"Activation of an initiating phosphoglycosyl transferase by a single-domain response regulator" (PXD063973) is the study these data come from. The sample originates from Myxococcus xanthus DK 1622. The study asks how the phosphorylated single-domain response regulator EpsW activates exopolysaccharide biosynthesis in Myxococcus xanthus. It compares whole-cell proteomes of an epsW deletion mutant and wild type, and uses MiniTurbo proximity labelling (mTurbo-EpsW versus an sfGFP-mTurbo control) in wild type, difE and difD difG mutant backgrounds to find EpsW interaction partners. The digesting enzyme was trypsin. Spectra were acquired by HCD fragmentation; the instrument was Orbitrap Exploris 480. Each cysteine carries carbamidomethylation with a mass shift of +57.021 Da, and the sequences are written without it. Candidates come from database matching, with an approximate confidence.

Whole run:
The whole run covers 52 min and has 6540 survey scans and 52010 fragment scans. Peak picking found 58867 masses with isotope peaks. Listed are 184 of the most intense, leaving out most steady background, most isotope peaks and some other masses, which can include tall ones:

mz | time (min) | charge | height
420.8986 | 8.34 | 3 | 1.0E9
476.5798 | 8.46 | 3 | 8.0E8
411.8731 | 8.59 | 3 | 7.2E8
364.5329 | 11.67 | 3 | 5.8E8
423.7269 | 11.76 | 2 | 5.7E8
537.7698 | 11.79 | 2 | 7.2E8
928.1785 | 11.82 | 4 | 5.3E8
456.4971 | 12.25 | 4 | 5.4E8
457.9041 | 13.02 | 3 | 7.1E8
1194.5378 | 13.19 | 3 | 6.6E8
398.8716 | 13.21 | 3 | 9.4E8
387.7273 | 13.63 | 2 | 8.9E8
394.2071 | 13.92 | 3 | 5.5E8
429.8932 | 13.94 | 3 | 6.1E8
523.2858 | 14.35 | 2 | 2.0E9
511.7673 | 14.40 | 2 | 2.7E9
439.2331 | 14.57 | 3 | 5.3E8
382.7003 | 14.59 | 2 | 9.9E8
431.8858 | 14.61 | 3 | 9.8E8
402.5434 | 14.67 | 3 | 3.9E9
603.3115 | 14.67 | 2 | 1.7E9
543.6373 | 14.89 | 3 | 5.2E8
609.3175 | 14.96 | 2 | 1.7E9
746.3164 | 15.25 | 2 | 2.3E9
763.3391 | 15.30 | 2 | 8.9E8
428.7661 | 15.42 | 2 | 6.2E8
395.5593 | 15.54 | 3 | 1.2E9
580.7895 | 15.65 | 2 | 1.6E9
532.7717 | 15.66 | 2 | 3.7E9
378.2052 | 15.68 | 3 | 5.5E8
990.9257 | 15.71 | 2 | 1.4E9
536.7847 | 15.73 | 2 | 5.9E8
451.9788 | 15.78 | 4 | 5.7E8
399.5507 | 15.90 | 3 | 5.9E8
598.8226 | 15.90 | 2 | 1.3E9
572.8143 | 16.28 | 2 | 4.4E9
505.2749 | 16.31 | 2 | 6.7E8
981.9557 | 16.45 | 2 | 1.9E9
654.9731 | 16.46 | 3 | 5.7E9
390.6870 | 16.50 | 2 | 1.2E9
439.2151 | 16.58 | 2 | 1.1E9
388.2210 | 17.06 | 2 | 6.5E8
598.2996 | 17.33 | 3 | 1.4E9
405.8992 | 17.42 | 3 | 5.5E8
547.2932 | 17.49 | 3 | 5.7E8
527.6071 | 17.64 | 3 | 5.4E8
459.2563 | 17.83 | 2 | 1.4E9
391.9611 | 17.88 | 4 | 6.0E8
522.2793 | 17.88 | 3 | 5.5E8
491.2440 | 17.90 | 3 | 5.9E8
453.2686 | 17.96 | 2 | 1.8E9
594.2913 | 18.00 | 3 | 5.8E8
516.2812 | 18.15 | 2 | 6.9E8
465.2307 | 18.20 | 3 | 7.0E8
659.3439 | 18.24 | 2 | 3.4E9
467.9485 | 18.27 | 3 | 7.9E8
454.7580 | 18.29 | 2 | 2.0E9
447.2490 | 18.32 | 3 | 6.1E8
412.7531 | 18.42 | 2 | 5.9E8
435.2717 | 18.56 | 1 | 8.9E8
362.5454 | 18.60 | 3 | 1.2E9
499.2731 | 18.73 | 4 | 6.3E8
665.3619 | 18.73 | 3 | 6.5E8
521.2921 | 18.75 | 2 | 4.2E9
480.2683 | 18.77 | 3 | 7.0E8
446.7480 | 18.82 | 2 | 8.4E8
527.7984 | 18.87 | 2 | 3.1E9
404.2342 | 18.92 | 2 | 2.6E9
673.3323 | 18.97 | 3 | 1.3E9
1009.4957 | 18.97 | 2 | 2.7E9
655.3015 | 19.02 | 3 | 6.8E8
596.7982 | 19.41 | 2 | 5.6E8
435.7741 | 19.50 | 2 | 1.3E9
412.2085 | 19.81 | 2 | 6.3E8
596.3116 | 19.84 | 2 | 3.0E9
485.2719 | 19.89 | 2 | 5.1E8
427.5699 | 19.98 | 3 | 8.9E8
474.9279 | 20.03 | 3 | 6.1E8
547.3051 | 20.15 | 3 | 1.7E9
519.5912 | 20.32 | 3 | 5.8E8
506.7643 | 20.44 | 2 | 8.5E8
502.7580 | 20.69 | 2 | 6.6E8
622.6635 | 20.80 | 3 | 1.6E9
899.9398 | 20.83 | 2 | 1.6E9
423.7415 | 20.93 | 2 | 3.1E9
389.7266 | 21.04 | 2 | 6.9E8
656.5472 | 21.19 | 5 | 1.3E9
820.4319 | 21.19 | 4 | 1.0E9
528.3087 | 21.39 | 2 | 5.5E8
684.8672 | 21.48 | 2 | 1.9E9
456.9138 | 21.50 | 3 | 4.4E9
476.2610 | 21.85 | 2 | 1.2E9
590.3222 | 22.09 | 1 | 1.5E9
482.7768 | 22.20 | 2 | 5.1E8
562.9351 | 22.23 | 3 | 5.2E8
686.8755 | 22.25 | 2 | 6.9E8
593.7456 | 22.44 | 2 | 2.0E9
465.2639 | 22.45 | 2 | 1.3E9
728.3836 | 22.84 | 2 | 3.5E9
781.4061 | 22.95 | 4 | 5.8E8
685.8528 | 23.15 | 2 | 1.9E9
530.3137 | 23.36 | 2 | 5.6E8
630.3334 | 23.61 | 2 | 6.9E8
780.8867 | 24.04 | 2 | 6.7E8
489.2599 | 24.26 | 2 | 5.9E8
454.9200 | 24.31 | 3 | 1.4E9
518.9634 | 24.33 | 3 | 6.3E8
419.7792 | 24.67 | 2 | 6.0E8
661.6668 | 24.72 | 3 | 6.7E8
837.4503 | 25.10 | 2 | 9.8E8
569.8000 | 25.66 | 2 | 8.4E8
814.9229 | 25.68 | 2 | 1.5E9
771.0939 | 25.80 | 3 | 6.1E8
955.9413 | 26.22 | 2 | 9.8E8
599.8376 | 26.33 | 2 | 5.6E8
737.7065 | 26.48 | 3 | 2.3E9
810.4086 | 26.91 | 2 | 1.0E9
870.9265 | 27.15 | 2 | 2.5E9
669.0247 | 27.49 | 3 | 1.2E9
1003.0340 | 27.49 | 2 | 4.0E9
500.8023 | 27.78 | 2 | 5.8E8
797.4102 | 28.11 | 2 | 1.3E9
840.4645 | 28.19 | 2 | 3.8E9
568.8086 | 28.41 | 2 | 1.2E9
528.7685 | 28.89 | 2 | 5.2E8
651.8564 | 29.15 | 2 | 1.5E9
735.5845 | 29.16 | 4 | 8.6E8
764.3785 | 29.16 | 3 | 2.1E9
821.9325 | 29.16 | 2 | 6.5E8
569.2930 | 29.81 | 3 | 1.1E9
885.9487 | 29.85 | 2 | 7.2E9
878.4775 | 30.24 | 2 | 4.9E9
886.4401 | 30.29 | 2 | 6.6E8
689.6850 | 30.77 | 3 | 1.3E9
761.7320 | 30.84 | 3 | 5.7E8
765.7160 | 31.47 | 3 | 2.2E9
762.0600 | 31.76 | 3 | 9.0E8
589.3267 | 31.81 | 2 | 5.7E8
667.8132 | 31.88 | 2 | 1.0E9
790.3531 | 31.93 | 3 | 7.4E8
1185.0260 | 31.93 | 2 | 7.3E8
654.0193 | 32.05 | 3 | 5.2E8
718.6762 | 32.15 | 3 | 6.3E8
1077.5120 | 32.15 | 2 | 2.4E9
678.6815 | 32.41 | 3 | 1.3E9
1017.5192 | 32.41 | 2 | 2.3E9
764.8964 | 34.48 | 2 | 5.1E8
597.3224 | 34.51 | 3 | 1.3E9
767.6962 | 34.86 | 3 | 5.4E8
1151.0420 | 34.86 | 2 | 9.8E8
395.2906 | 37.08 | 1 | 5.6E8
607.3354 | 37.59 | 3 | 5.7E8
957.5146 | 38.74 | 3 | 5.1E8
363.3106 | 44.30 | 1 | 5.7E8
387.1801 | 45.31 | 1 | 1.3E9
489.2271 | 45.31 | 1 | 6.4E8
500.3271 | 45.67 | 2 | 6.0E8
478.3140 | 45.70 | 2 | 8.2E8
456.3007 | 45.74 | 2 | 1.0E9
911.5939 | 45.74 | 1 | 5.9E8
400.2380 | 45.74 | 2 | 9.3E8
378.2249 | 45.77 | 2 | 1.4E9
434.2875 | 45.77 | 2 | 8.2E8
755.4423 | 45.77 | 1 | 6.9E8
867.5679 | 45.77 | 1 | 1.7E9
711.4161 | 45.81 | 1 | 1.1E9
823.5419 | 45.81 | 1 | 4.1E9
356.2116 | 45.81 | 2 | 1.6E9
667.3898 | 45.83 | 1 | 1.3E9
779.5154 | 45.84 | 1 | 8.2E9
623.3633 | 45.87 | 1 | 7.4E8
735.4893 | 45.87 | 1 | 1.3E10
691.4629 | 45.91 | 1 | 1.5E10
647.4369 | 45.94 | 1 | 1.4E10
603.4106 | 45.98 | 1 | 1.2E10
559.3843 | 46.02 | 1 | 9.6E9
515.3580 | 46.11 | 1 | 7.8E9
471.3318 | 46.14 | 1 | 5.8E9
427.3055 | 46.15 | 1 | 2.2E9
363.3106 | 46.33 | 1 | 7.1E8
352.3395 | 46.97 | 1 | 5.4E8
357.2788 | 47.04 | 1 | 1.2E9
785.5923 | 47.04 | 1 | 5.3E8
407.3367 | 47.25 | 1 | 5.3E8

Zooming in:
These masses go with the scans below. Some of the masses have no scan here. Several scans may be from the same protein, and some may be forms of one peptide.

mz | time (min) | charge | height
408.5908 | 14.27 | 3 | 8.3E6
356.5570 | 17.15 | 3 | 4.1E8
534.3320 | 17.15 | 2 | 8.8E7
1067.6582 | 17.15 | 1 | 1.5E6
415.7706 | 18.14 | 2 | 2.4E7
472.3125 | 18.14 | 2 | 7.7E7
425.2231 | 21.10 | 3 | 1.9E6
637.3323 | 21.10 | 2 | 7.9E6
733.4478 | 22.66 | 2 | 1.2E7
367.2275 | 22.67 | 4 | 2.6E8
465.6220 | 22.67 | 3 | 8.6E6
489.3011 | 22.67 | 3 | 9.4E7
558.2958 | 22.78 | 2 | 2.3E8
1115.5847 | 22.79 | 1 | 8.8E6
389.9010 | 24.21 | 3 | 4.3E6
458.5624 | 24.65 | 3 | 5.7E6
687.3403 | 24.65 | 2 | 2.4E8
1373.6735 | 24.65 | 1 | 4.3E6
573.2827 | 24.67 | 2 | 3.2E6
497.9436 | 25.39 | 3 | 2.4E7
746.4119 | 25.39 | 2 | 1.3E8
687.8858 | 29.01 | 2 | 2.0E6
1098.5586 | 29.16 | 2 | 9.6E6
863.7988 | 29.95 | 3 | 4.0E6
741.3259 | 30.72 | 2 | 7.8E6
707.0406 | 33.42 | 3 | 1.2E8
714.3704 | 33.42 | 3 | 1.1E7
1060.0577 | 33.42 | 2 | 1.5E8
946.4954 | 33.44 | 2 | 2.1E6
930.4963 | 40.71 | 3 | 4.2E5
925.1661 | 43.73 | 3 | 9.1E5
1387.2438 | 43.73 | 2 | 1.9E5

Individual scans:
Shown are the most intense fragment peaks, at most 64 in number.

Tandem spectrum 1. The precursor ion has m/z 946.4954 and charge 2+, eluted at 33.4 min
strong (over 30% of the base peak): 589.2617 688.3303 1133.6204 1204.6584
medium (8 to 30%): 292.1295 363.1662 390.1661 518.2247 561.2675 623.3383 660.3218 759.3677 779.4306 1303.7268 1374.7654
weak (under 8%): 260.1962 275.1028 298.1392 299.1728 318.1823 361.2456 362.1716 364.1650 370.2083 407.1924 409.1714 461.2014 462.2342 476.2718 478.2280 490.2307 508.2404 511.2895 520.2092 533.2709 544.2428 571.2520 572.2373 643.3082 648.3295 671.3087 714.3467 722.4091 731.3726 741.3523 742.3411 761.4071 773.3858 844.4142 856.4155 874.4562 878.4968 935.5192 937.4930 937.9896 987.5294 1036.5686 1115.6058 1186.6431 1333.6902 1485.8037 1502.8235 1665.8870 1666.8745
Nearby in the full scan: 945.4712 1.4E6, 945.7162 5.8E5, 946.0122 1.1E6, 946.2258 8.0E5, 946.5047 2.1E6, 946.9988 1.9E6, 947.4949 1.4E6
Call: PEYQAVAPTGVGVFDTLK
Reliability: 0.99
Source protein: Mutual gliding-motility protein MglA (mglA, Q1DB04)
Marked peaks:
mz,ion
260.1962,y2
361.2456,y3
476.2718,y4
623.3383,y5
722.4091,y6
779.4306,y7
878.4968,y8
935.5192,y9
1036.5686,y10
1133.6204,y11
1204.6584,y12
1303.7268,y13
1374.7654,y14
1502.8235,y15
1665.8870,y16
390.1661,b3
518.2247,b4
589.2617,b5
688.3303,b6
759.3677,b7
856.4155,b8
1115.6058,y11-H2O
1186.6431,y12-H2O
1485.8037,y15-NH3
571.2520,b5-H2O
572.2373,b5-NH3
671.3087,b6-NH3
741.3523,b7-H2O
742.3411,b7-NH3
362.1716,a3
490.2307,a4
561.2675,a5
731.3726,a7
937.4930,parent-H2O 2+
937.9896,parent-NH3 2+
292.1295,int. YQ
299.1728,int. QAV
363.1662,int. YQA
370.2083,int. QAVA
462.2342,int. YQAV
511.2895,int. PTGVGV

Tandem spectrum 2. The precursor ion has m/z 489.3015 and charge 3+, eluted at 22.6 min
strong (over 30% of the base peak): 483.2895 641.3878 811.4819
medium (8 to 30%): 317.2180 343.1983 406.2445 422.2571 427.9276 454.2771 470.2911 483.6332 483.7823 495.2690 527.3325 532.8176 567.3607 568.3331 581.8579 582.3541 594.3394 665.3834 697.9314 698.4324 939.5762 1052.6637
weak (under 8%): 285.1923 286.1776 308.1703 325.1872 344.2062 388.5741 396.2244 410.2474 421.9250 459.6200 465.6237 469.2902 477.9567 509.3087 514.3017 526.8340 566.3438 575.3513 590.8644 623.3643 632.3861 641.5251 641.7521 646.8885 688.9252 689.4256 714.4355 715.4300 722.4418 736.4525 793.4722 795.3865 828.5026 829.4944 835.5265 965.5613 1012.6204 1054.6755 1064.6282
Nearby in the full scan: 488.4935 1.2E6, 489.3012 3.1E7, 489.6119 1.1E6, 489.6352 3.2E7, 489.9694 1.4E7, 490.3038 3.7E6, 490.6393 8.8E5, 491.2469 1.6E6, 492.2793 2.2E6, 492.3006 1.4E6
Call: ALTQLKPFIHVAK
Reliability: 0.99
Source protein: Acetyltransferase, GNAT family (MXAN_6704, Q1CXQ2)
Marked peaks:
mz,ion
317.2180,y3
454.2771,y4
567.3607,y5
714.4355,y6
811.4819,y7
406.2445,y7 2+
939.5762,y8
470.2911,y8 2+
1052.6637,y9
526.8340,y9 2+
590.8644,y10 2+
641.3878,y11 2+
427.9276,y11 3+
697.9314,y12 2+
465.6237,y12 3+
286.1776,b3
1012.6204,b9
582.3541,y10-NH3 2+
632.3861,y11-H2O 2+
688.9252,y12-H2O 2+
396.2244,b4-H2O
509.3087,b5-H2O
308.1703,int. HVA
325.1872,int. LTQ-H2O
343.1983,int. LTQ
495.2690,int. PFIH
594.3394,int. PFIHV
527.3325,y9 2+ isotope
689.4256,y12-H2O 2+ isotope
698.4324,y12 2+ isotope

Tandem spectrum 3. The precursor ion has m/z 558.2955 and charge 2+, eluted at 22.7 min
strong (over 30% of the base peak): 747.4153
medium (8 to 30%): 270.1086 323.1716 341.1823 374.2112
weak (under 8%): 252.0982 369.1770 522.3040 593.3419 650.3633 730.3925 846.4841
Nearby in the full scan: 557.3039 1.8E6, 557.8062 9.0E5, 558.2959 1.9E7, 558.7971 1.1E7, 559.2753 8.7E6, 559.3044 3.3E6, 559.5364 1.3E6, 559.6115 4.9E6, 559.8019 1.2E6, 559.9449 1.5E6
Call: DGPVPGAAYLR
Reliability: 0.99
Source protein: Acetyltransferase, GNAT family (MXAN_6704, Q1CXQ2)
Marked peaks:
mz,ion
522.3040,y4
593.3419,y5
650.3633,y6
747.4153,y7
374.2112,y7 2+
846.4841,y8
270.1086,b3
369.1770,b4
730.3925,y7-NH3
252.0982,b3-H2O
341.1823,a4

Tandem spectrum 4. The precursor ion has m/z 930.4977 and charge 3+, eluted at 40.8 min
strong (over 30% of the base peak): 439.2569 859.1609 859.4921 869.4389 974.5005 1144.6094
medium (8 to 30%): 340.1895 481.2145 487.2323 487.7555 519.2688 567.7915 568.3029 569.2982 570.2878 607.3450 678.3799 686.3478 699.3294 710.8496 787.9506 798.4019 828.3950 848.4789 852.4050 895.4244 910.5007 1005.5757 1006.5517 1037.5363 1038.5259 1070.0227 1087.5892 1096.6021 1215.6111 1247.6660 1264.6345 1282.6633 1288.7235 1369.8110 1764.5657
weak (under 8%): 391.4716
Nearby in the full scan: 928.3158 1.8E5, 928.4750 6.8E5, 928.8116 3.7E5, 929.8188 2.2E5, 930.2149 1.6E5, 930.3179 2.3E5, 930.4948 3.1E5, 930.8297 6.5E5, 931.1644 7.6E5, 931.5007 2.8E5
Call: QVDAGVEVAPAPILDVAGLPNDLM(ox)AAVK
Reliability: 0.90
Source protein: Acetyltransferase, GNAT family (MXAN_6704, Q1CXQ2)
Marked peaks:
mz,ion
974.5005,y9
487.7555,y9 2+
1087.5892,y10
1144.6094,y11
570.2878,b6
699.3294,b7
798.4019,b8
869.4389,b9
1037.5363,b11
1247.6660,b13
910.5007,y9-CH4SO
852.4050,b9-NH3
439.2569,int. PILD
607.3450,int. PAPILD

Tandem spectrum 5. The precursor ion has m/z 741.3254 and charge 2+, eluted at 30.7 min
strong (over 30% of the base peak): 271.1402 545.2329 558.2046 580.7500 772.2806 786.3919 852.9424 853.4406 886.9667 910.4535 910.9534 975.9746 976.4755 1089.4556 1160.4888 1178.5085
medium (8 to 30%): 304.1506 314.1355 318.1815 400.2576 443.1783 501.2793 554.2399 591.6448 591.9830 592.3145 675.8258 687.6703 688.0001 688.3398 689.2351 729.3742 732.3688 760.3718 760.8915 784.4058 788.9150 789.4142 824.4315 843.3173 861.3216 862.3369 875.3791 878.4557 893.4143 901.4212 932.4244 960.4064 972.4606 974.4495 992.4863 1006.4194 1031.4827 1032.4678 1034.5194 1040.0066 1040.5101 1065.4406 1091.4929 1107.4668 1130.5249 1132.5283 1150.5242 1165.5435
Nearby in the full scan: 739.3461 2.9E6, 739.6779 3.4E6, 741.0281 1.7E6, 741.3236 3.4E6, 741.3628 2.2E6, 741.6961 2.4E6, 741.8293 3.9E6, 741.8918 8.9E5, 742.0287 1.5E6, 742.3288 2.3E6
Call: FGLPTDEDMTAVAD
Reliability: 0.80
Lower-ranked matches: other - 0.20
Source protein: Acetyltransferase, GNAT family (MXAN_6704, Q1CXQ2), if the peptide is right
Marked peaks:
mz,ion
304.1506,y3
318.1815,b3
875.3791,b8
1006.4194,b9
1107.4668,b10
1178.5085,b11
1089.4556,b10-H2O
1160.4888,b11-H2O

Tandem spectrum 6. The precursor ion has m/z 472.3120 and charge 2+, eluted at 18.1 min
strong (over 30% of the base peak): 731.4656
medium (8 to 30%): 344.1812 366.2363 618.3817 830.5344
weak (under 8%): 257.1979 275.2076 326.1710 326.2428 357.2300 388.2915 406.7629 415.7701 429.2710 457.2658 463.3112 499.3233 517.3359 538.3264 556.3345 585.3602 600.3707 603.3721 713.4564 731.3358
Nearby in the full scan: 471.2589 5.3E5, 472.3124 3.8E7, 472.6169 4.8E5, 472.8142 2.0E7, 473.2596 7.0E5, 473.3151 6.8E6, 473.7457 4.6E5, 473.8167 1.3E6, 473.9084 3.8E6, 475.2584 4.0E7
Call: LVLTELKK
Reliability: 0.99
Source protein: Mutual gliding-motility protein MglA (mglA, Q1DB04)
Marked peaks:
mz,ion
275.2076,y2
388.2915,y3
517.3359,y4
618.3817,y5
731.4656,y6
366.2363,y6 2+
830.5344,y7
415.7701,y7 2+
326.2428,b3
556.3345,b5
257.1979,y2-H2O
499.3233,y4-H2O
600.3707,y5-H2O
713.4564,y6-H2O
357.2300,y6-H2O 2+
406.7629,y7-H2O 2+
538.3264,b5-H2O
463.3112,parent-H2O 2+
326.1710,int. LTE-H2O
344.1812,int. LTE
457.2658,int. LTEL

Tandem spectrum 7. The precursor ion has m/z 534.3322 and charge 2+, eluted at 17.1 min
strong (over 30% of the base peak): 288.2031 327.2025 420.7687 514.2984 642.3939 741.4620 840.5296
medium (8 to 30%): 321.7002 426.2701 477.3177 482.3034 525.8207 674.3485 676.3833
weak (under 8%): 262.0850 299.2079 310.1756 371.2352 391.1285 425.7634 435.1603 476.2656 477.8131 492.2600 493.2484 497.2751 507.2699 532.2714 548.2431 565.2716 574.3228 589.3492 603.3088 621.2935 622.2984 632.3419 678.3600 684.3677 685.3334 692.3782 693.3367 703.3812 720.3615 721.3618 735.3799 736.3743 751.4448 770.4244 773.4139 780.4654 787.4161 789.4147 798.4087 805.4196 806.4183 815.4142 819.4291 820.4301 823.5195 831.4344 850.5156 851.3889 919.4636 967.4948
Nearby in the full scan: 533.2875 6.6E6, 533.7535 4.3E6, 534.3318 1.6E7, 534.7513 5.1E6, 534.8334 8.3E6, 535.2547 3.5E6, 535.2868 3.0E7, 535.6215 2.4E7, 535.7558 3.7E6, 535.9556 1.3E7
Call: NIVVKPELR
Reliability: 0.99
Source protein: Acetyltransferase, GNAT family (MXAN_6704, Q1CXQ2)
Marked peaks:
mz,ion
288.2031,y2
514.2984,y4
642.3939,y5
321.7002,y5 2+
741.4620,y6
371.2352,y6 2+
840.5296,y7
420.7687,y7 2+
327.2025,b3
426.2701,b4
780.4654,b7
497.2751,y4-NH3
310.1756,b3-NH3
299.2079,a3
525.8207,parent-NH3 2+
Probably co-isolated: KSTPFAAQVAAGDAAAK, 3+, precursor 535.29. Ions: y6 532.2714, y7 603.3088, b6 632.3419, y8 674.3485, b7 703.3812, y9 773.4139, b8 831.4344

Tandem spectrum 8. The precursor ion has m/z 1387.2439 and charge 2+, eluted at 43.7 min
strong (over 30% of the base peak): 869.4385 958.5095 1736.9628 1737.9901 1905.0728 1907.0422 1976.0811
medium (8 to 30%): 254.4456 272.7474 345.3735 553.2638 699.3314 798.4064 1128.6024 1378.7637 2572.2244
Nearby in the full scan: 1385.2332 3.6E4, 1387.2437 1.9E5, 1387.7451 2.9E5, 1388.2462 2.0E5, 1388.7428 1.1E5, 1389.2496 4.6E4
Relative to scan 4, this peptide measures about 16.00 Da lighter. Recurring here: that scan's b7, b8 and b9. Moved by the same mass: scan 4's y9 to 958.5095, y11 to 1128.6024.
Call: QVDAGVEVAPAPILDVAGLPNDLMAAVK
Reliability: 0.60
Lower-ranked matches: other - 0.40
Source protein: Acetyltransferase, GNAT family (MXAN_6704, Q1CXQ2), if the peptide is right
Marked peaks:
mz,ion
958.5095,y9
1128.6024,y11
1736.9628,y17
1905.0728,y19
1976.0811,y20
699.3314,b7
798.4064,b8
869.4385,b9
553.2638,b6-NH3

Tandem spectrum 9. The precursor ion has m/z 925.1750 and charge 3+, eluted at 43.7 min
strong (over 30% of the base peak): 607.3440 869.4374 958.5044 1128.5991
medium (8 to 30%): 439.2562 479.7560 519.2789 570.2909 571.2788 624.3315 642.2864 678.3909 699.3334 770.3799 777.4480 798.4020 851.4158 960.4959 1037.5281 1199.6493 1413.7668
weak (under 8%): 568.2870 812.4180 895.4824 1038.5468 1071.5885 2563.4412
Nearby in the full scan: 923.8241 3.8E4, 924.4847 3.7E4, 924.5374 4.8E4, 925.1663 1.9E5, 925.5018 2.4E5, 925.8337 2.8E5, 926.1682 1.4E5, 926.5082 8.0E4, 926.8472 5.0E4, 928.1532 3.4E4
Compared with scan 4, this peptide measures about 15.97 Da lighter. The peaks in common include scan 4's b6, b7, b8, b9 and b11.
Call: QVDAGVEVAPAPILDVAGLPNDLMAAVK
Reliability: 0.90
Source protein: Acetyltransferase, GNAT family (MXAN_6704, Q1CXQ2)
Marked peaks:
mz,ion
958.5044,y9
479.7560,y9 2+
1071.5885,y10
1199.6493,y12
570.2909,b6
699.3334,b7
798.4020,b8
869.4374,b9
1037.5281,b11
439.2562,int. PILD
607.3440,int. PAPILD

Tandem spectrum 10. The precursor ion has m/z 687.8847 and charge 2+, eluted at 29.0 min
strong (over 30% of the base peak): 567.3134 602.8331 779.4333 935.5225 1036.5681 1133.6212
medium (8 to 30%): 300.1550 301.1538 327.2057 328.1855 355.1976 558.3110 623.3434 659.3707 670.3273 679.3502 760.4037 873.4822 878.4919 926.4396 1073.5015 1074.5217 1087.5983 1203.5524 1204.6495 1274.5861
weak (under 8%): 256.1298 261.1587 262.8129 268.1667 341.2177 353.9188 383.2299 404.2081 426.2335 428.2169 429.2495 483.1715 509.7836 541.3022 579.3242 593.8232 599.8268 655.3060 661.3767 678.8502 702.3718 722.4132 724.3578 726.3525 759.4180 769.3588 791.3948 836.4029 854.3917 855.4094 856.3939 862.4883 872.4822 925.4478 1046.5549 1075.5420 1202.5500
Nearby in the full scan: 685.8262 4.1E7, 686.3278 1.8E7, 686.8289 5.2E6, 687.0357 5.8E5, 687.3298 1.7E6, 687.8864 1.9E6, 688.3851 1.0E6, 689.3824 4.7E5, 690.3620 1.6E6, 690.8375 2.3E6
Relative to scan 1, this peptide measures about 517.22 Da lighter. Shared peaks include scan 1's y5, y6, y7, y8, y9, y10, y11 and y12.
Call: AVAPTGVGVFDTLK
Reliability: 0.99
Source protein: Mutual gliding-motility protein MglA (mglA, Q1DB04)
Marked peaks:
mz,ion
623.3434,y5
722.4132,y6
779.4333,y7
878.4919,y8
935.5225,y9
1036.5681,y10
1133.6212,y11
567.3134,y11 2+
1204.6495,y12
602.8331,y12 2+
509.7836,y10-H2O 2+
558.3110,y11-H2O 2+
593.8232,y12-H2O 2+
256.1298,int. PTG
268.1667,int. VAP
355.1976,int. PTGV

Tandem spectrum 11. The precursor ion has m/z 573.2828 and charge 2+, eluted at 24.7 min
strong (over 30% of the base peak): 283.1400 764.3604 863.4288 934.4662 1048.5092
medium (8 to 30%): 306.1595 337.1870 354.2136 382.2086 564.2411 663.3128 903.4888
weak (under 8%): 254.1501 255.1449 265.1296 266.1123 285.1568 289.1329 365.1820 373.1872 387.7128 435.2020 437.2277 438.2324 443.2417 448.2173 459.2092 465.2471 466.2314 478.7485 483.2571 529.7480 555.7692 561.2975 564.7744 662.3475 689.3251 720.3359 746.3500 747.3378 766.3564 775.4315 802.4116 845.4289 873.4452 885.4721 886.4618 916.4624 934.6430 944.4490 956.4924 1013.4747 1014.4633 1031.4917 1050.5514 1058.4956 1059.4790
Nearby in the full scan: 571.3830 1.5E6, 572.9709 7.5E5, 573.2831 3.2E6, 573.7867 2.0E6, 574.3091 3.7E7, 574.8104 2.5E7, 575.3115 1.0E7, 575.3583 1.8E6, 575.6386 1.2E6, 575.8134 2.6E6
Call: PNAVTVEEMR
Reliability: 0.99
Source protein: Mutual gliding-motility protein MglA (mglA, Q1DB04)
Marked peaks:
mz,ion
306.1595,y2
435.2020,y3
564.2411,y4
663.3128,y5
764.3604,y6
863.4288,y7
934.4662,y8
1048.5092,y9
283.1400,b3
382.2086,b4
483.2571,b5
289.1329,y2-NH3
746.3500,y6-H2O
747.3378,y6-NH3
916.4624,y8-H2O
1031.4917,y9-NH3
265.1296,b3-H2O
266.1123,b3-NH3
365.1820,b4-NH3
465.2471,b5-H2O
466.2314,b5-NH3
255.1449,a3
354.2136,a4
564.7744,parent-NH3 2+
285.1568,int. NAV
459.2092,int. TVEE

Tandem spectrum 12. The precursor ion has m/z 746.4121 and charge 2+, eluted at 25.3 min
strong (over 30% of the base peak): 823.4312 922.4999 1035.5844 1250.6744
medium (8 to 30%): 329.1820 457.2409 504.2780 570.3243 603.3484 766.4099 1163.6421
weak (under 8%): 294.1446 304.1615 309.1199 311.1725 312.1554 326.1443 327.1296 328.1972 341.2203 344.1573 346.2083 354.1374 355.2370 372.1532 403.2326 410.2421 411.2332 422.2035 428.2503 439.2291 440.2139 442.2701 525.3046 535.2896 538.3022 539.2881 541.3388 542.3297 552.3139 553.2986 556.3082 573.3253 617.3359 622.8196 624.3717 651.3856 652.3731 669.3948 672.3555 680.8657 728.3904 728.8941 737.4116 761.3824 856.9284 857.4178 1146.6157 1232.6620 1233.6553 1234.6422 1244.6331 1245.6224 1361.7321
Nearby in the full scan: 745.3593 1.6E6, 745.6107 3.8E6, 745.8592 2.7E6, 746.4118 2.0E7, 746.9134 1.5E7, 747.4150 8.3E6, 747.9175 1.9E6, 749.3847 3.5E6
Call: LQSQLVGYVTVER
Reliability: 0.99
Source protein: Acetyltransferase, GNAT family (MXAN_6704, Q1CXQ2)
Marked peaks:
mz,ion
304.1615,y2
403.2326,y3
504.2780,y4
603.3484,y5
766.4099,y6
823.4312,y7
922.4999,y8
1035.5844,y9
1163.6421,y10
1250.6744,y11
329.1820,b3
457.2409,b4
570.3243,b5
669.3948,b6
1146.6157,y10-NH3
573.3253,y10-H2O 2+
1232.6620,y11-H2O
1233.6553,y11-NH3
680.8657,y12-H2O 2+
311.1725,b3-H2O
312.1554,b3-NH3
439.2291,b4-H2O
440.2139,b4-NH3
552.3139,b5-H2O
553.2986,b5-NH3
651.3856,b6-H2O
652.3731,b6-NH3
542.3297,a5
737.4116,parent-H2O 2+
326.1443,int. QSQ-H2O
341.2203,int. QLV
344.1573,int. QSQ
428.2503,int. SQLV

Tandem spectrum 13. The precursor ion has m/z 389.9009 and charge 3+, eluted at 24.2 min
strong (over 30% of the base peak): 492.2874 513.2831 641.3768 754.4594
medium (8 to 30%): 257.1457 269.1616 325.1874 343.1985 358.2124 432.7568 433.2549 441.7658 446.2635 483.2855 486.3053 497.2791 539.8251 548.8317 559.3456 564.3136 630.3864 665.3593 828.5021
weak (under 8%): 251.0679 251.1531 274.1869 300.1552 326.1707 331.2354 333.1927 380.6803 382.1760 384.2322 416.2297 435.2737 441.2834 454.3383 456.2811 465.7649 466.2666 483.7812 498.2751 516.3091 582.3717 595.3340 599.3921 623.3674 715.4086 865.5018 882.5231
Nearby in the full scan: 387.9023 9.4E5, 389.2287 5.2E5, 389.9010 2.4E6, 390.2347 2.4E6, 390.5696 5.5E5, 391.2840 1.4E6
Against scan 2, this peptide measures about 298.20 Da lighter. Moved by the same mass, divided by the ion's charge: scan 2's y5 to 269.1616 (y2 here), y6 to 416.2297 (y3 here), y7 to 513.2831 (y4 here), y7 2+ to 257.1457 (y4 2+ here), y8 to 641.3768 (y5 here).
Call: ALTQLKPFIH
Reliability: 0.99
Source protein: Acetyltransferase, GNAT family (MXAN_6704, Q1CXQ2)
Marked peaks:
mz,ion
269.1616,y2
416.2297,y3
513.2831,y4
257.1457,y4 2+
641.3768,y5
754.4594,y6
882.5231,y7
441.7658,y7 2+
492.2874,y8 2+
548.8317,y9 2+
251.1531,y2-H2O
865.5018,y7-NH3
433.2549,y7-NH3 2+
483.2855,y8-H2O 2+
483.7812,y8-NH3 2+
539.8251,y9-H2O 2+
325.1874,int. LTQ-H2O
343.1985,int. LTQ
358.2124,int. PFI
456.2811,int. LTQL
486.3053,int. LKPF

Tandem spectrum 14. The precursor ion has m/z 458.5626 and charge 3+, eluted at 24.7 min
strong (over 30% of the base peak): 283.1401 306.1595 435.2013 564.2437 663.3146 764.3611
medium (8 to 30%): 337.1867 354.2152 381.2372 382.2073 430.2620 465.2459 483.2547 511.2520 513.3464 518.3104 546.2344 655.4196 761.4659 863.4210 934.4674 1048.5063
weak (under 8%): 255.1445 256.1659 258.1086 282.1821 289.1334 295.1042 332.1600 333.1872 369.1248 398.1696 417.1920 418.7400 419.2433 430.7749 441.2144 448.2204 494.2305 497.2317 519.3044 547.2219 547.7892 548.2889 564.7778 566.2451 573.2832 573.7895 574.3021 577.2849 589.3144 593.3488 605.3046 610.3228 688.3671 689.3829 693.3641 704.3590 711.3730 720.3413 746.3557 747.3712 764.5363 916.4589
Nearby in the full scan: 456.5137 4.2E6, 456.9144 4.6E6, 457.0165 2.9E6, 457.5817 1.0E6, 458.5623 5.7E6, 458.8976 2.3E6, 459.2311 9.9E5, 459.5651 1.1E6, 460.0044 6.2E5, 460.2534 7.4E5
Compared with scan 11, the neutral mass is about 228.11 Da heavier. The two peak together, so the shorter may have broken off the longer in the ion source. The peaks in common include scan 11's y2, y3, y4, y5, y6, y7, y8 and y9. Moved by the same mass: scan 11's b3 to 511.2520 (b5 here), b4 to 610.3228 (b6 here), b5 to 711.3730 (b7 here).
Call: DLPNAVTVEEMR
Reliability: 0.99
Source protein: Mutual gliding-motility protein MglA (mglA, Q1DB04)
Marked peaks:
mz,ion
306.1595,y2
435.2013,y3
564.2437,y4
663.3146,y5
332.1600,y5 2+
764.3611,y6
863.4210,y7
934.4674,y8
1048.5063,y9
573.2832,y10 2+
511.2520,b5
610.3228,b6
711.3730,b7
289.1334,y2-NH3
417.1920,y3-H2O
546.2344,y4-H2O
547.2219,y4-NH3
746.3557,y6-H2O
916.4589,y8-H2O
564.7778,y10-NH3 2+
494.2305,b5-NH3
693.3641,b7-H2O
483.2547,a5
283.1401,int. PNA
382.2073,int. PNAV
573.7895,y10 2+ isotope

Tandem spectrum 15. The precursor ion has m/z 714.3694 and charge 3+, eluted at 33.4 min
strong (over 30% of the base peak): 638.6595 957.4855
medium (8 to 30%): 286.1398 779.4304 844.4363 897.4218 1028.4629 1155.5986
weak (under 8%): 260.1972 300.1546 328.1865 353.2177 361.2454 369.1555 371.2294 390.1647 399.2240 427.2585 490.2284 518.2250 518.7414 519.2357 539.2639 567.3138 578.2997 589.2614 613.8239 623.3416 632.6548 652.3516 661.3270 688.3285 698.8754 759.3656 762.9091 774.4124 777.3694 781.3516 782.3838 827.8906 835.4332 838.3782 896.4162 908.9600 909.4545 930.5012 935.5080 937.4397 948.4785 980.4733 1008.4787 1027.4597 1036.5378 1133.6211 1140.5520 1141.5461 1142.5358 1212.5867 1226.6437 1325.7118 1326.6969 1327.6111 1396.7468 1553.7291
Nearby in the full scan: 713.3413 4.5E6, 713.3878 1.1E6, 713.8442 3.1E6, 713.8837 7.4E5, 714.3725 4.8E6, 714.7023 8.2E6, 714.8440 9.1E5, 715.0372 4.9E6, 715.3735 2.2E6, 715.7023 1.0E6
Call: none found

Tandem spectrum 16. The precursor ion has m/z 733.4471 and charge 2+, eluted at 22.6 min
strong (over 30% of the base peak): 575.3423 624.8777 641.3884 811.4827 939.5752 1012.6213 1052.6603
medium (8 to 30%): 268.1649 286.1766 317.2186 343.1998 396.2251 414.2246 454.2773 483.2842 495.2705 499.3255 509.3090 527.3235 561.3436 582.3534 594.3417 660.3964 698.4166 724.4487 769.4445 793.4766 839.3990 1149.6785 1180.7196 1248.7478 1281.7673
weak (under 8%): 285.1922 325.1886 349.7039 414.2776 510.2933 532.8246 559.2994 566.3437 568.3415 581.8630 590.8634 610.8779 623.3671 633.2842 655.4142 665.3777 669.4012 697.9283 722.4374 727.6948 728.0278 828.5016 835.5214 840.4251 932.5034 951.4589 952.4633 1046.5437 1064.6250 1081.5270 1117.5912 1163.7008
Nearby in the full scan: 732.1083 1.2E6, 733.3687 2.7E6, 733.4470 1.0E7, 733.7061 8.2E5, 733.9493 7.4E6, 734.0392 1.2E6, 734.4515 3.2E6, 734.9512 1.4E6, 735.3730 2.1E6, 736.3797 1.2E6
The same neutral mass as scan 2, at another charge and at about the same time. Recurring here: that scan's y3, y4, y7, y8, y9, y10 2+, y11 2+ and y12 2+.
Call: ALTQLKPFIHVAK
Reliability: 0.99
Source protein: Acetyltransferase, GNAT family (MXAN_6704, Q1CXQ2)
Marked peaks:
mz,ion
317.2186,y3
454.2773,y4
811.4827,y7
939.5752,y8
1052.6603,y9
1180.7196,y10
590.8634,y10 2+
1281.7673,y11
641.3884,y11 2+
697.9283,y12 2+
286.1766,b3
527.3235,b5
655.4142,b6
1012.6213,b9
1149.6785,b10
575.3423,b10 2+
1248.7478,b11
624.8777,b11 2+
660.3964,b12 2+
1163.7008,y10-NH3
582.3534,y10-NH3 2+
268.1649,b3-H2O
396.2251,b4-H2O
509.3090,b5-H2O
510.2933,b5-NH3
499.3255,a5
724.4487,parent-H2O 2+
325.1886,int. LTQ-H2O
343.1998,int. LTQ
495.2705,int. PFIH
594.3417,int. PFIHV
665.3777,int. PFIHVA
Probably co-isolated: LSSQHSQALEANYAHFPGLK, 3+, precursor 733.37. Ions: y5 561.3436, b8 839.3990, y8 932.5034, y9 1046.5437, b10 1081.5270

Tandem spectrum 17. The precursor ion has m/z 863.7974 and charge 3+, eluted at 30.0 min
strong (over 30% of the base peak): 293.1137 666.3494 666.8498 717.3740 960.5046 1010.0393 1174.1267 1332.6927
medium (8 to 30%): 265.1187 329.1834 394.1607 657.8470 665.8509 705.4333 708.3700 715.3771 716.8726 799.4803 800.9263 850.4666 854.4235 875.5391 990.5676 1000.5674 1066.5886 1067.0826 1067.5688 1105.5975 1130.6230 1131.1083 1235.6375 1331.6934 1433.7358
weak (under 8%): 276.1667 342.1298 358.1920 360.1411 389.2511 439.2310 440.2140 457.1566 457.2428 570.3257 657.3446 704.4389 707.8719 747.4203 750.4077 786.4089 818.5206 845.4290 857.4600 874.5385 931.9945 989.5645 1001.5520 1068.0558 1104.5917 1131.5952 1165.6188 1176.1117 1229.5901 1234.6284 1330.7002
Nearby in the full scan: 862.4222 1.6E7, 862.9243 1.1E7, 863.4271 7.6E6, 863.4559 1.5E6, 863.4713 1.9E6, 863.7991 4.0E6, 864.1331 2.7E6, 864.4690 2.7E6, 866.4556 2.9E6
Call: LQSQLVGYVTVERDGPVPGAAYLR as its M+1 isotope
Reliability: 0.90
Source protein: Acetyltransferase, GNAT family (MXAN_6704, Q1CXQ2)
Marked peaks:
mz,ion
747.4203,y7
1000.5674,y10
750.4077,y14 2+
800.9263,y15 2+
850.4666,y16 2+
931.9945,y17 2+
960.5046,y18 2+
1010.0393,y19 2+
1066.5886,y20 2+
1130.6230,y21 2+
1174.1267,y22 2+
329.1834,b3
457.2428,b4
570.3257,b5
1165.6188,y22-NH3 2+
439.2310,b4-H2O
440.2140,b4-NH3
786.4089,b14-NH3 2+
857.4600,parent-H2O 3+
1067.0826,y20 2+ isotope

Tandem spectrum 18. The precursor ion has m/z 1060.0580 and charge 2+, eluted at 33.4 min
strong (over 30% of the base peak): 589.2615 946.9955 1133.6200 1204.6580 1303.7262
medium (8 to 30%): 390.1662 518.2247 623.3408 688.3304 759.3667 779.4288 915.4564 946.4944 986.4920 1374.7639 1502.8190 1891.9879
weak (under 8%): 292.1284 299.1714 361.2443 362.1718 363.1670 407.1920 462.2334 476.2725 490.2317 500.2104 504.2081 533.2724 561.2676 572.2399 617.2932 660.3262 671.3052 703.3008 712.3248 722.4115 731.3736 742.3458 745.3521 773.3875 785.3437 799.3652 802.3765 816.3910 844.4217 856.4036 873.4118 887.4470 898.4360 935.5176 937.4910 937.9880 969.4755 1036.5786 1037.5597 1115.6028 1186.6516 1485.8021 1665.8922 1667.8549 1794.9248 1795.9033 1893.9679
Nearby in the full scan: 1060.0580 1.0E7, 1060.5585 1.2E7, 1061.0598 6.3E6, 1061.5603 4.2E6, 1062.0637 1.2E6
Compared with scan 1, the neutral mass is about 227.13 Da heavier. The peaks in common include scan 1's y7, y9, y11, y12, y13, y14, y15 and y16. Moved by the same mass: scan 1's b3 to 617.2932 (b5 here), b4 to 745.3521 (b6 here), b5 to 816.3910 (b7 here), b6 to 915.4564 (b8 here), b7 to 986.4920 (b9 here).
Call: NIPEYQAVAPTGVGVFDTLK
Reliability: 0.99
Source protein: Mutual gliding-motility protein MglA (mglA, Q1DB04)
Marked peaks:
mz,ion
361.2443,y3
476.2725,y4
623.3408,y5
722.4115,y6
779.4288,y7
935.5176,y9
1133.6200,y11
1204.6580,y12
1303.7262,y13
1374.7639,y14
1502.8190,y15
1665.8922,y16
1794.9248,y17
1891.9879,y18
946.4944,y18 2+
617.2932,b5
745.3521,b6
816.3910,b7
915.4564,b8
986.4920,b9
1115.6028,y11-H2O
1186.6516,y12-H2O
1485.8021,y15-NH3
937.4910,y18-H2O 2+
937.9880,y18-NH3 2+
799.3652,b7-NH3
898.4360,b8-NH3
969.4755,b9-NH3
292.1284,int. YQ
299.1714,int. QAV
362.1718,int. VFD
363.1670,int. YQA
390.1662,int. PEY
462.2334,int. YQAV
518.2247,int. PEYQ
589.2615,int. PEYQA
688.3304,int. PEYQAV
946.9955,y18 2+ isotope

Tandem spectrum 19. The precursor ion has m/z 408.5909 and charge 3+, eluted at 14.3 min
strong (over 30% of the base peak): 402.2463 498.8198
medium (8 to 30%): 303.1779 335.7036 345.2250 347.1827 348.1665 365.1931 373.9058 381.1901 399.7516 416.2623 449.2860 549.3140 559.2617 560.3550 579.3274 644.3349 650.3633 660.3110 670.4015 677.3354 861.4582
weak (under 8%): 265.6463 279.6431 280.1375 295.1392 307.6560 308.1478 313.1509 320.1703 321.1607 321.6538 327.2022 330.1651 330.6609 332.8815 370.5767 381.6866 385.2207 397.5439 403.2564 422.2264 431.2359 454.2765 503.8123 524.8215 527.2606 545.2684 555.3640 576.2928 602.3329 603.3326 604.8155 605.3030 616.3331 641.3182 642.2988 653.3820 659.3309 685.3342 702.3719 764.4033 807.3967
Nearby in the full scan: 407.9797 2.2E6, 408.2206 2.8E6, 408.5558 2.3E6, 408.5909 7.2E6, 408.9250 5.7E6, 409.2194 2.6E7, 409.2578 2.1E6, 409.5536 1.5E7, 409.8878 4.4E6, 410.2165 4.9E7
Against scan 7, this peptide measures about 156.10 Da heavier. The peaks in common include that scan's b3. Shifted by that mass, divided by the ion's charge: scan 7's y4 to 670.4015 (y5 here), y5 2+ to 399.7516 (y6 2+ here), y6 2+ to 449.2860 (y7 2+ here), y7 2+ to 498.8198 (y8 2+ here).
Call: NIVVKPELRR
Reliability: 0.99
Source protein: Acetyltransferase, GNAT family (MXAN_6704, Q1CXQ2)
Marked peaks:
mz,ion
670.4015,y5
335.7036,y5 2+
399.7516,y6 2+
449.2860,y7 2+
498.8198,y8 2+
332.8815,y8 3+
555.3640,y9 2+
370.5767,y9 3+
327.2022,b3
Probably co-isolated: QVHPNTFGVAR, 3+, precursor 409.22. Ions: y3 345.2250, b3 365.1931, y4 402.2463, y5 549.3140, b5 576.2928, y6 650.3633, b6 677.3354, y7 764.4033, y8 861.4582

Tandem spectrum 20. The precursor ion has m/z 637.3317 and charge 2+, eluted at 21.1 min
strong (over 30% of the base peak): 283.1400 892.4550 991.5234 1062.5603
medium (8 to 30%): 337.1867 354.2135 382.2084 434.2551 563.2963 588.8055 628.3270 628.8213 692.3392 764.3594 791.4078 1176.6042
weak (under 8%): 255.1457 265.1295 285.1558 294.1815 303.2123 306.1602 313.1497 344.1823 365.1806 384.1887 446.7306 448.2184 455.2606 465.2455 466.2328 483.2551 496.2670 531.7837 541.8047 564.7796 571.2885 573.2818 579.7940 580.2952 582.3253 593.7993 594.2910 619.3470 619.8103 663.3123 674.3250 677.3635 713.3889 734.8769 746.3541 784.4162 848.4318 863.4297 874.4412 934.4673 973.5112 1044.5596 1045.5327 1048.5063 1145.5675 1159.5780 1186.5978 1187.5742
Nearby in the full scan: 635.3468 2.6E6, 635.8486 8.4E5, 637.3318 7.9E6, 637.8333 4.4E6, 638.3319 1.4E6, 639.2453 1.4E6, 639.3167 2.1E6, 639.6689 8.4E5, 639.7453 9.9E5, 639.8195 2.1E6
Relative to scan 11, the neutral mass is about 128.10 Da heavier. Shared peaks include that scan's b3, b4 and b5. Shifted by that mass: that scan's y2 to 434.2551 (y3 here), y3 to 563.2963 (y4 here), y4 to 692.3392 (y5 here), y5 to 791.4078 (y6 here), y6 to 892.4550 (y7 here).
Call: PNAVTVEEMRK
Reliability: 0.99
Source protein: Mutual gliding-motility protein MglA (mglA, Q1DB04)
Marked peaks:
mz,ion
303.2123,y2
434.2551,y3
563.2963,y4
692.3392,y5
791.4078,y6
892.4550,y7
446.7306,y7 2+
991.5234,y8
496.2670,y8 2+
1062.5603,y9
531.7837,y9 2+
1176.6042,y10
588.8055,y10 2+
283.1400,b3
382.2084,b4
483.2551,b5
582.3253,b6
674.3250,y5-H2O
874.4412,y7-H2O
973.5112,y8-H2O
1044.5596,y9-H2O
1045.5327,y9-NH3
1159.5780,y10-NH3
579.7940,y10-H2O 2+
580.2952,y10-NH3 2+
265.1295,b3-H2O
365.1806,b4-NH3
465.2455,b5-H2O
466.2328,b5-NH3
255.1457,a3
354.2135,a4
455.2606,a5
628.3270,parent-H2O 2+
628.8213,parent-NH3 2+
285.1558,int. NAV

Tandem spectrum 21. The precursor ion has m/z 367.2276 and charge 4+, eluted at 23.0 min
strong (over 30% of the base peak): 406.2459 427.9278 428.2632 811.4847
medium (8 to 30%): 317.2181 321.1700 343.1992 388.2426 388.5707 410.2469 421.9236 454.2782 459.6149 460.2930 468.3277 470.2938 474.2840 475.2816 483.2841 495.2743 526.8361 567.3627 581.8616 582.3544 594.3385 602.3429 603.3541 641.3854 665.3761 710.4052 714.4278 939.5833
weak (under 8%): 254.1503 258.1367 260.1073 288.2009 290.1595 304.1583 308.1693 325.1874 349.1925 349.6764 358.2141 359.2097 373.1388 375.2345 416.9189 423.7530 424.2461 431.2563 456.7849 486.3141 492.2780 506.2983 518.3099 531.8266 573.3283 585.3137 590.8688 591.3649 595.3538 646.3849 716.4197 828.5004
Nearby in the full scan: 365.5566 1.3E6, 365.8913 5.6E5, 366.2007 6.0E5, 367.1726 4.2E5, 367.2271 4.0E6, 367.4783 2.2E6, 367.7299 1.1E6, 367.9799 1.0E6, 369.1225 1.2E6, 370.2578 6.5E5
The same neutral mass as scan 2, at another charge and at about the same time. Recurring here: that scan's y7, y7 2+, y8, y8 2+, y9 2+, y10 2+, y11 2+ and y11 3+.
Call: ALTQLKPFIHVAK
Reliability: 0.99
Source protein: Acetyltransferase, GNAT family (MXAN_6704, Q1CXQ2)
Marked peaks:
mz,ion
317.2181,y3
454.2782,y4
567.3627,y5
714.4278,y6
811.4847,y7
406.2459,y7 2+
939.5833,y8
470.2938,y8 2+
526.8361,y9 2+
590.8688,y10 2+
641.3854,y11 2+
427.9278,y11 3+
416.9189,b11 3+
582.3544,y10-NH3 2+
325.1874,int. LTQ-H2O
343.1992,int. LTQ
358.2141,int. PFI
495.2743,int. PFIH
594.3385,int. PFIHV
665.3761,int. PFIHVA
428.2632,y11 3+ isotope
591.3649,y10 2+ isotope

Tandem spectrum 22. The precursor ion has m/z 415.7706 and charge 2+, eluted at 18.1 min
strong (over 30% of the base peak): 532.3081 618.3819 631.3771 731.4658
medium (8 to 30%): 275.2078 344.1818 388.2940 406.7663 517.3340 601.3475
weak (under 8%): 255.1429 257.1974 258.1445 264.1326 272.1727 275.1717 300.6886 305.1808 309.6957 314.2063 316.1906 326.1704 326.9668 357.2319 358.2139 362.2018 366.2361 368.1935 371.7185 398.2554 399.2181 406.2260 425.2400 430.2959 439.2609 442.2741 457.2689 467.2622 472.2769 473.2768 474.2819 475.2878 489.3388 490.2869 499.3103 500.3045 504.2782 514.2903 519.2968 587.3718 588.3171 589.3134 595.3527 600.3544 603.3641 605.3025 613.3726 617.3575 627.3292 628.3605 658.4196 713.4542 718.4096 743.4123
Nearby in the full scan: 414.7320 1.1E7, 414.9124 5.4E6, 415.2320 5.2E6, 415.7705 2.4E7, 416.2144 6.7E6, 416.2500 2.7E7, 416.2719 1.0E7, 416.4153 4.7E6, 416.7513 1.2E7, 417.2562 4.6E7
Relative to scan 6, the neutral mass is about 113.08 Da lighter. The two peak together, so the shorter may have broken off the longer in the ion source. The peaks in common include that scan's y2, y3, y4, y5, y6 and y6 2+.
Call: VLTELKK
Reliability: 0.98
Source protein: Mutual gliding-motility protein MglA (mglA, Q1DB04)
Marked peaks:
mz,ion
275.2078,y2
388.2940,y3
517.3340,y4
618.3819,y5
309.6957,y5 2+
731.4658,y6
366.2361,y6 2+
314.2063,b3
257.1974,y2-H2O
500.3045,y4-NH3
300.6886,y5-H2O 2+
713.4542,y6-H2O
357.2319,y6-H2O 2+
425.2400,b4-H2O
406.7663,parent-H2O 2+
326.1704,int. LTE-H2O
344.1818,int. LTE
457.2689,int. LTEL
472.2769,int. TELK

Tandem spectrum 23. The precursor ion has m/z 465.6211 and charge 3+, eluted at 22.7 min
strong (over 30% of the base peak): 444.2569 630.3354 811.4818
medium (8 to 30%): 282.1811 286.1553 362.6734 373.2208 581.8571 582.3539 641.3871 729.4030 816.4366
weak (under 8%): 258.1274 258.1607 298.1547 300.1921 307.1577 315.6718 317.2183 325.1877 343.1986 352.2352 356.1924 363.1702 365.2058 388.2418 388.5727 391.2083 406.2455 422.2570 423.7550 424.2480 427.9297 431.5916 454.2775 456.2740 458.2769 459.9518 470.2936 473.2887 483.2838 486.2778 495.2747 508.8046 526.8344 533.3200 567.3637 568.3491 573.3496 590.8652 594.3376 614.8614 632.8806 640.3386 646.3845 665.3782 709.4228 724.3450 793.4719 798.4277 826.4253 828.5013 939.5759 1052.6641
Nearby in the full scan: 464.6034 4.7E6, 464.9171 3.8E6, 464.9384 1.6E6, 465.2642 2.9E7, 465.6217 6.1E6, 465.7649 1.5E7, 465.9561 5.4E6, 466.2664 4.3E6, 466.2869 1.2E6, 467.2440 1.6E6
Compared with scan 16, this peptide measures about 71.04 Da lighter. The two peak together, so the shorter may have broken off the longer in the ion source. Shared peaks include scan 16's y3, y4, y7, y8, y9, y10 2+ and y11 2+.
Call: LTQLKPFIHVAK
Reliability: 0.99
Source protein: Acetyltransferase, GNAT family (MXAN_6704, Q1CXQ2)
Marked peaks:
mz,ion
317.2183,y3
454.2775,y4
567.3637,y5
811.4818,y7
406.2455,y7 2+
939.5759,y8
470.2936,y8 2+
1052.6641,y9
526.8344,y9 2+
590.8652,y10 2+
641.3871,y11 2+
427.9297,y11 3+
343.1986,b3
828.5013,b7
300.1921,y3-NH3
582.3539,y10-NH3 2+
632.8806,y11-NH3 2+
325.1877,b3-H2O
459.9518,parent-NH3 3+
373.2208,int. KPF
495.2747,int. PFIH
594.3376,int. PFIHV
665.3782,int. PFIHVA

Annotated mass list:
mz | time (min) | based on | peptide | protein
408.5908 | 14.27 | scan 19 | NIVVKPELRR | Acetyltransferase, GNAT family (Q1CXQ2)
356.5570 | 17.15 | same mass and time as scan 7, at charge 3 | NIVVKPELR | Acetyltransferase, GNAT family (Q1CXQ2)
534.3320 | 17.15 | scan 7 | NIVVKPELR | Acetyltransferase, GNAT family (Q1CXQ2)
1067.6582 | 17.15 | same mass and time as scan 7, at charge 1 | NIVVKPELR | Acetyltransferase, GNAT family (Q1CXQ2)
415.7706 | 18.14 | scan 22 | VLTELKK | mglA
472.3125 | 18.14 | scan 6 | LVLTELKK | mglA
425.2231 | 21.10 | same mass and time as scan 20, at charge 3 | PNAVTVEEMRK | mglA
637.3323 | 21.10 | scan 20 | PNAVTVEEMRK | mglA
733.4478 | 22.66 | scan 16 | ALTQLKPFIHVAK | Acetyltransferase, GNAT family (Q1CXQ2)
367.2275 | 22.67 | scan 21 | ALTQLKPFIHVAK | Acetyltransferase, GNAT family (Q1CXQ2)
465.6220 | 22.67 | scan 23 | LTQLKPFIHVAK | Acetyltransferase, GNAT family (Q1CXQ2)
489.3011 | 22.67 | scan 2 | ALTQLKPFIHVAK | Acetyltransferase, GNAT family (Q1CXQ2)
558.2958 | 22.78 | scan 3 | DGPVPGAAYLR | Acetyltransferase, GNAT family (Q1CXQ2)
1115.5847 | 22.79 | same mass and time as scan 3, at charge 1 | DGPVPGAAYLR | Acetyltransferase, GNAT family (Q1CXQ2)
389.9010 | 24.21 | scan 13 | ALTQLKPFIH | Acetyltransferase, GNAT family (Q1CXQ2)
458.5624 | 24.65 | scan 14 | DLPNAVTVEEMR | mglA
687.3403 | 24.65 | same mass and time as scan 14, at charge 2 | DLPNAVTVEEMR | mglA
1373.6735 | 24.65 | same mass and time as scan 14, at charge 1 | DLPNAVTVEEMR | mglA
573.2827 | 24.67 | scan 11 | PNAVTVEEMR | mglA
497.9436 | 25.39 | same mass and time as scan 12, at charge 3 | LQSQLVGYVTVER | Acetyltransferase, GNAT family (Q1CXQ2)
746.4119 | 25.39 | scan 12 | LQSQLVGYVTVER | Acetyltransferase, GNAT family (Q1CXQ2)
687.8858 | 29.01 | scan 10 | AVAPTGVGVFDTLK | mglA
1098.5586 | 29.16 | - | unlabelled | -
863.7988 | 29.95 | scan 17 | LQSQLVGYVTVERDGPVPGAAYLR as its M+1 isotope | Acetyltransferase, GNAT family (Q1CXQ2)
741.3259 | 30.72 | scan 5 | FGLPTDEDMTAVAD (uncertain) | Acetyltransferase, GNAT family (Q1CXQ2), if the peptide is right
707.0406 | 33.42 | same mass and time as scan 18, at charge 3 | NIPEYQAVAPTGVGVFDTLK | mglA
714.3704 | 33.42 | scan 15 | unlabelled | -
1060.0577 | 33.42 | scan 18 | NIPEYQAVAPTGVGVFDTLK | mglA
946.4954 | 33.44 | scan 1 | PEYQAVAPTGVGVFDTLK | mglA
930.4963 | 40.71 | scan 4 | QVDAGVEVAPAPILDVAGLPNDLM(ox)AAVK | Acetyltransferase, GNAT family (Q1CXQ2)
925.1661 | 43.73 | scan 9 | QVDAGVEVAPAPILDVAGLPNDLMAAVK | Acetyltransferase, GNAT family (Q1CXQ2)
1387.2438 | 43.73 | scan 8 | QVDAGVEVAPAPILDVAGLPNDLMAAVK (uncertain) | Acetyltransferase, GNAT family (Q1CXQ2), if the peptide is right

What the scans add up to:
- Scans 1, 6, 10, 11, 14, 18, 20 and 22: 8 peptides of Mutual gliding-motility protein MglA (mglA, Q1DB04). These scans cover residues 144-156, 162-181 and 186-193 of its 195 residues.
- Scans 2, 3, 4, 7, 9, 12, 13, 16, 17, 19, 21 and 23: 9 peptides of Acetyltransferase, GNAT family (MXAN_6704, Q1CXQ2). These scans cover residues 5-32 and 67-113 of its 178 residues. Scans 5 and 8 may belong here too.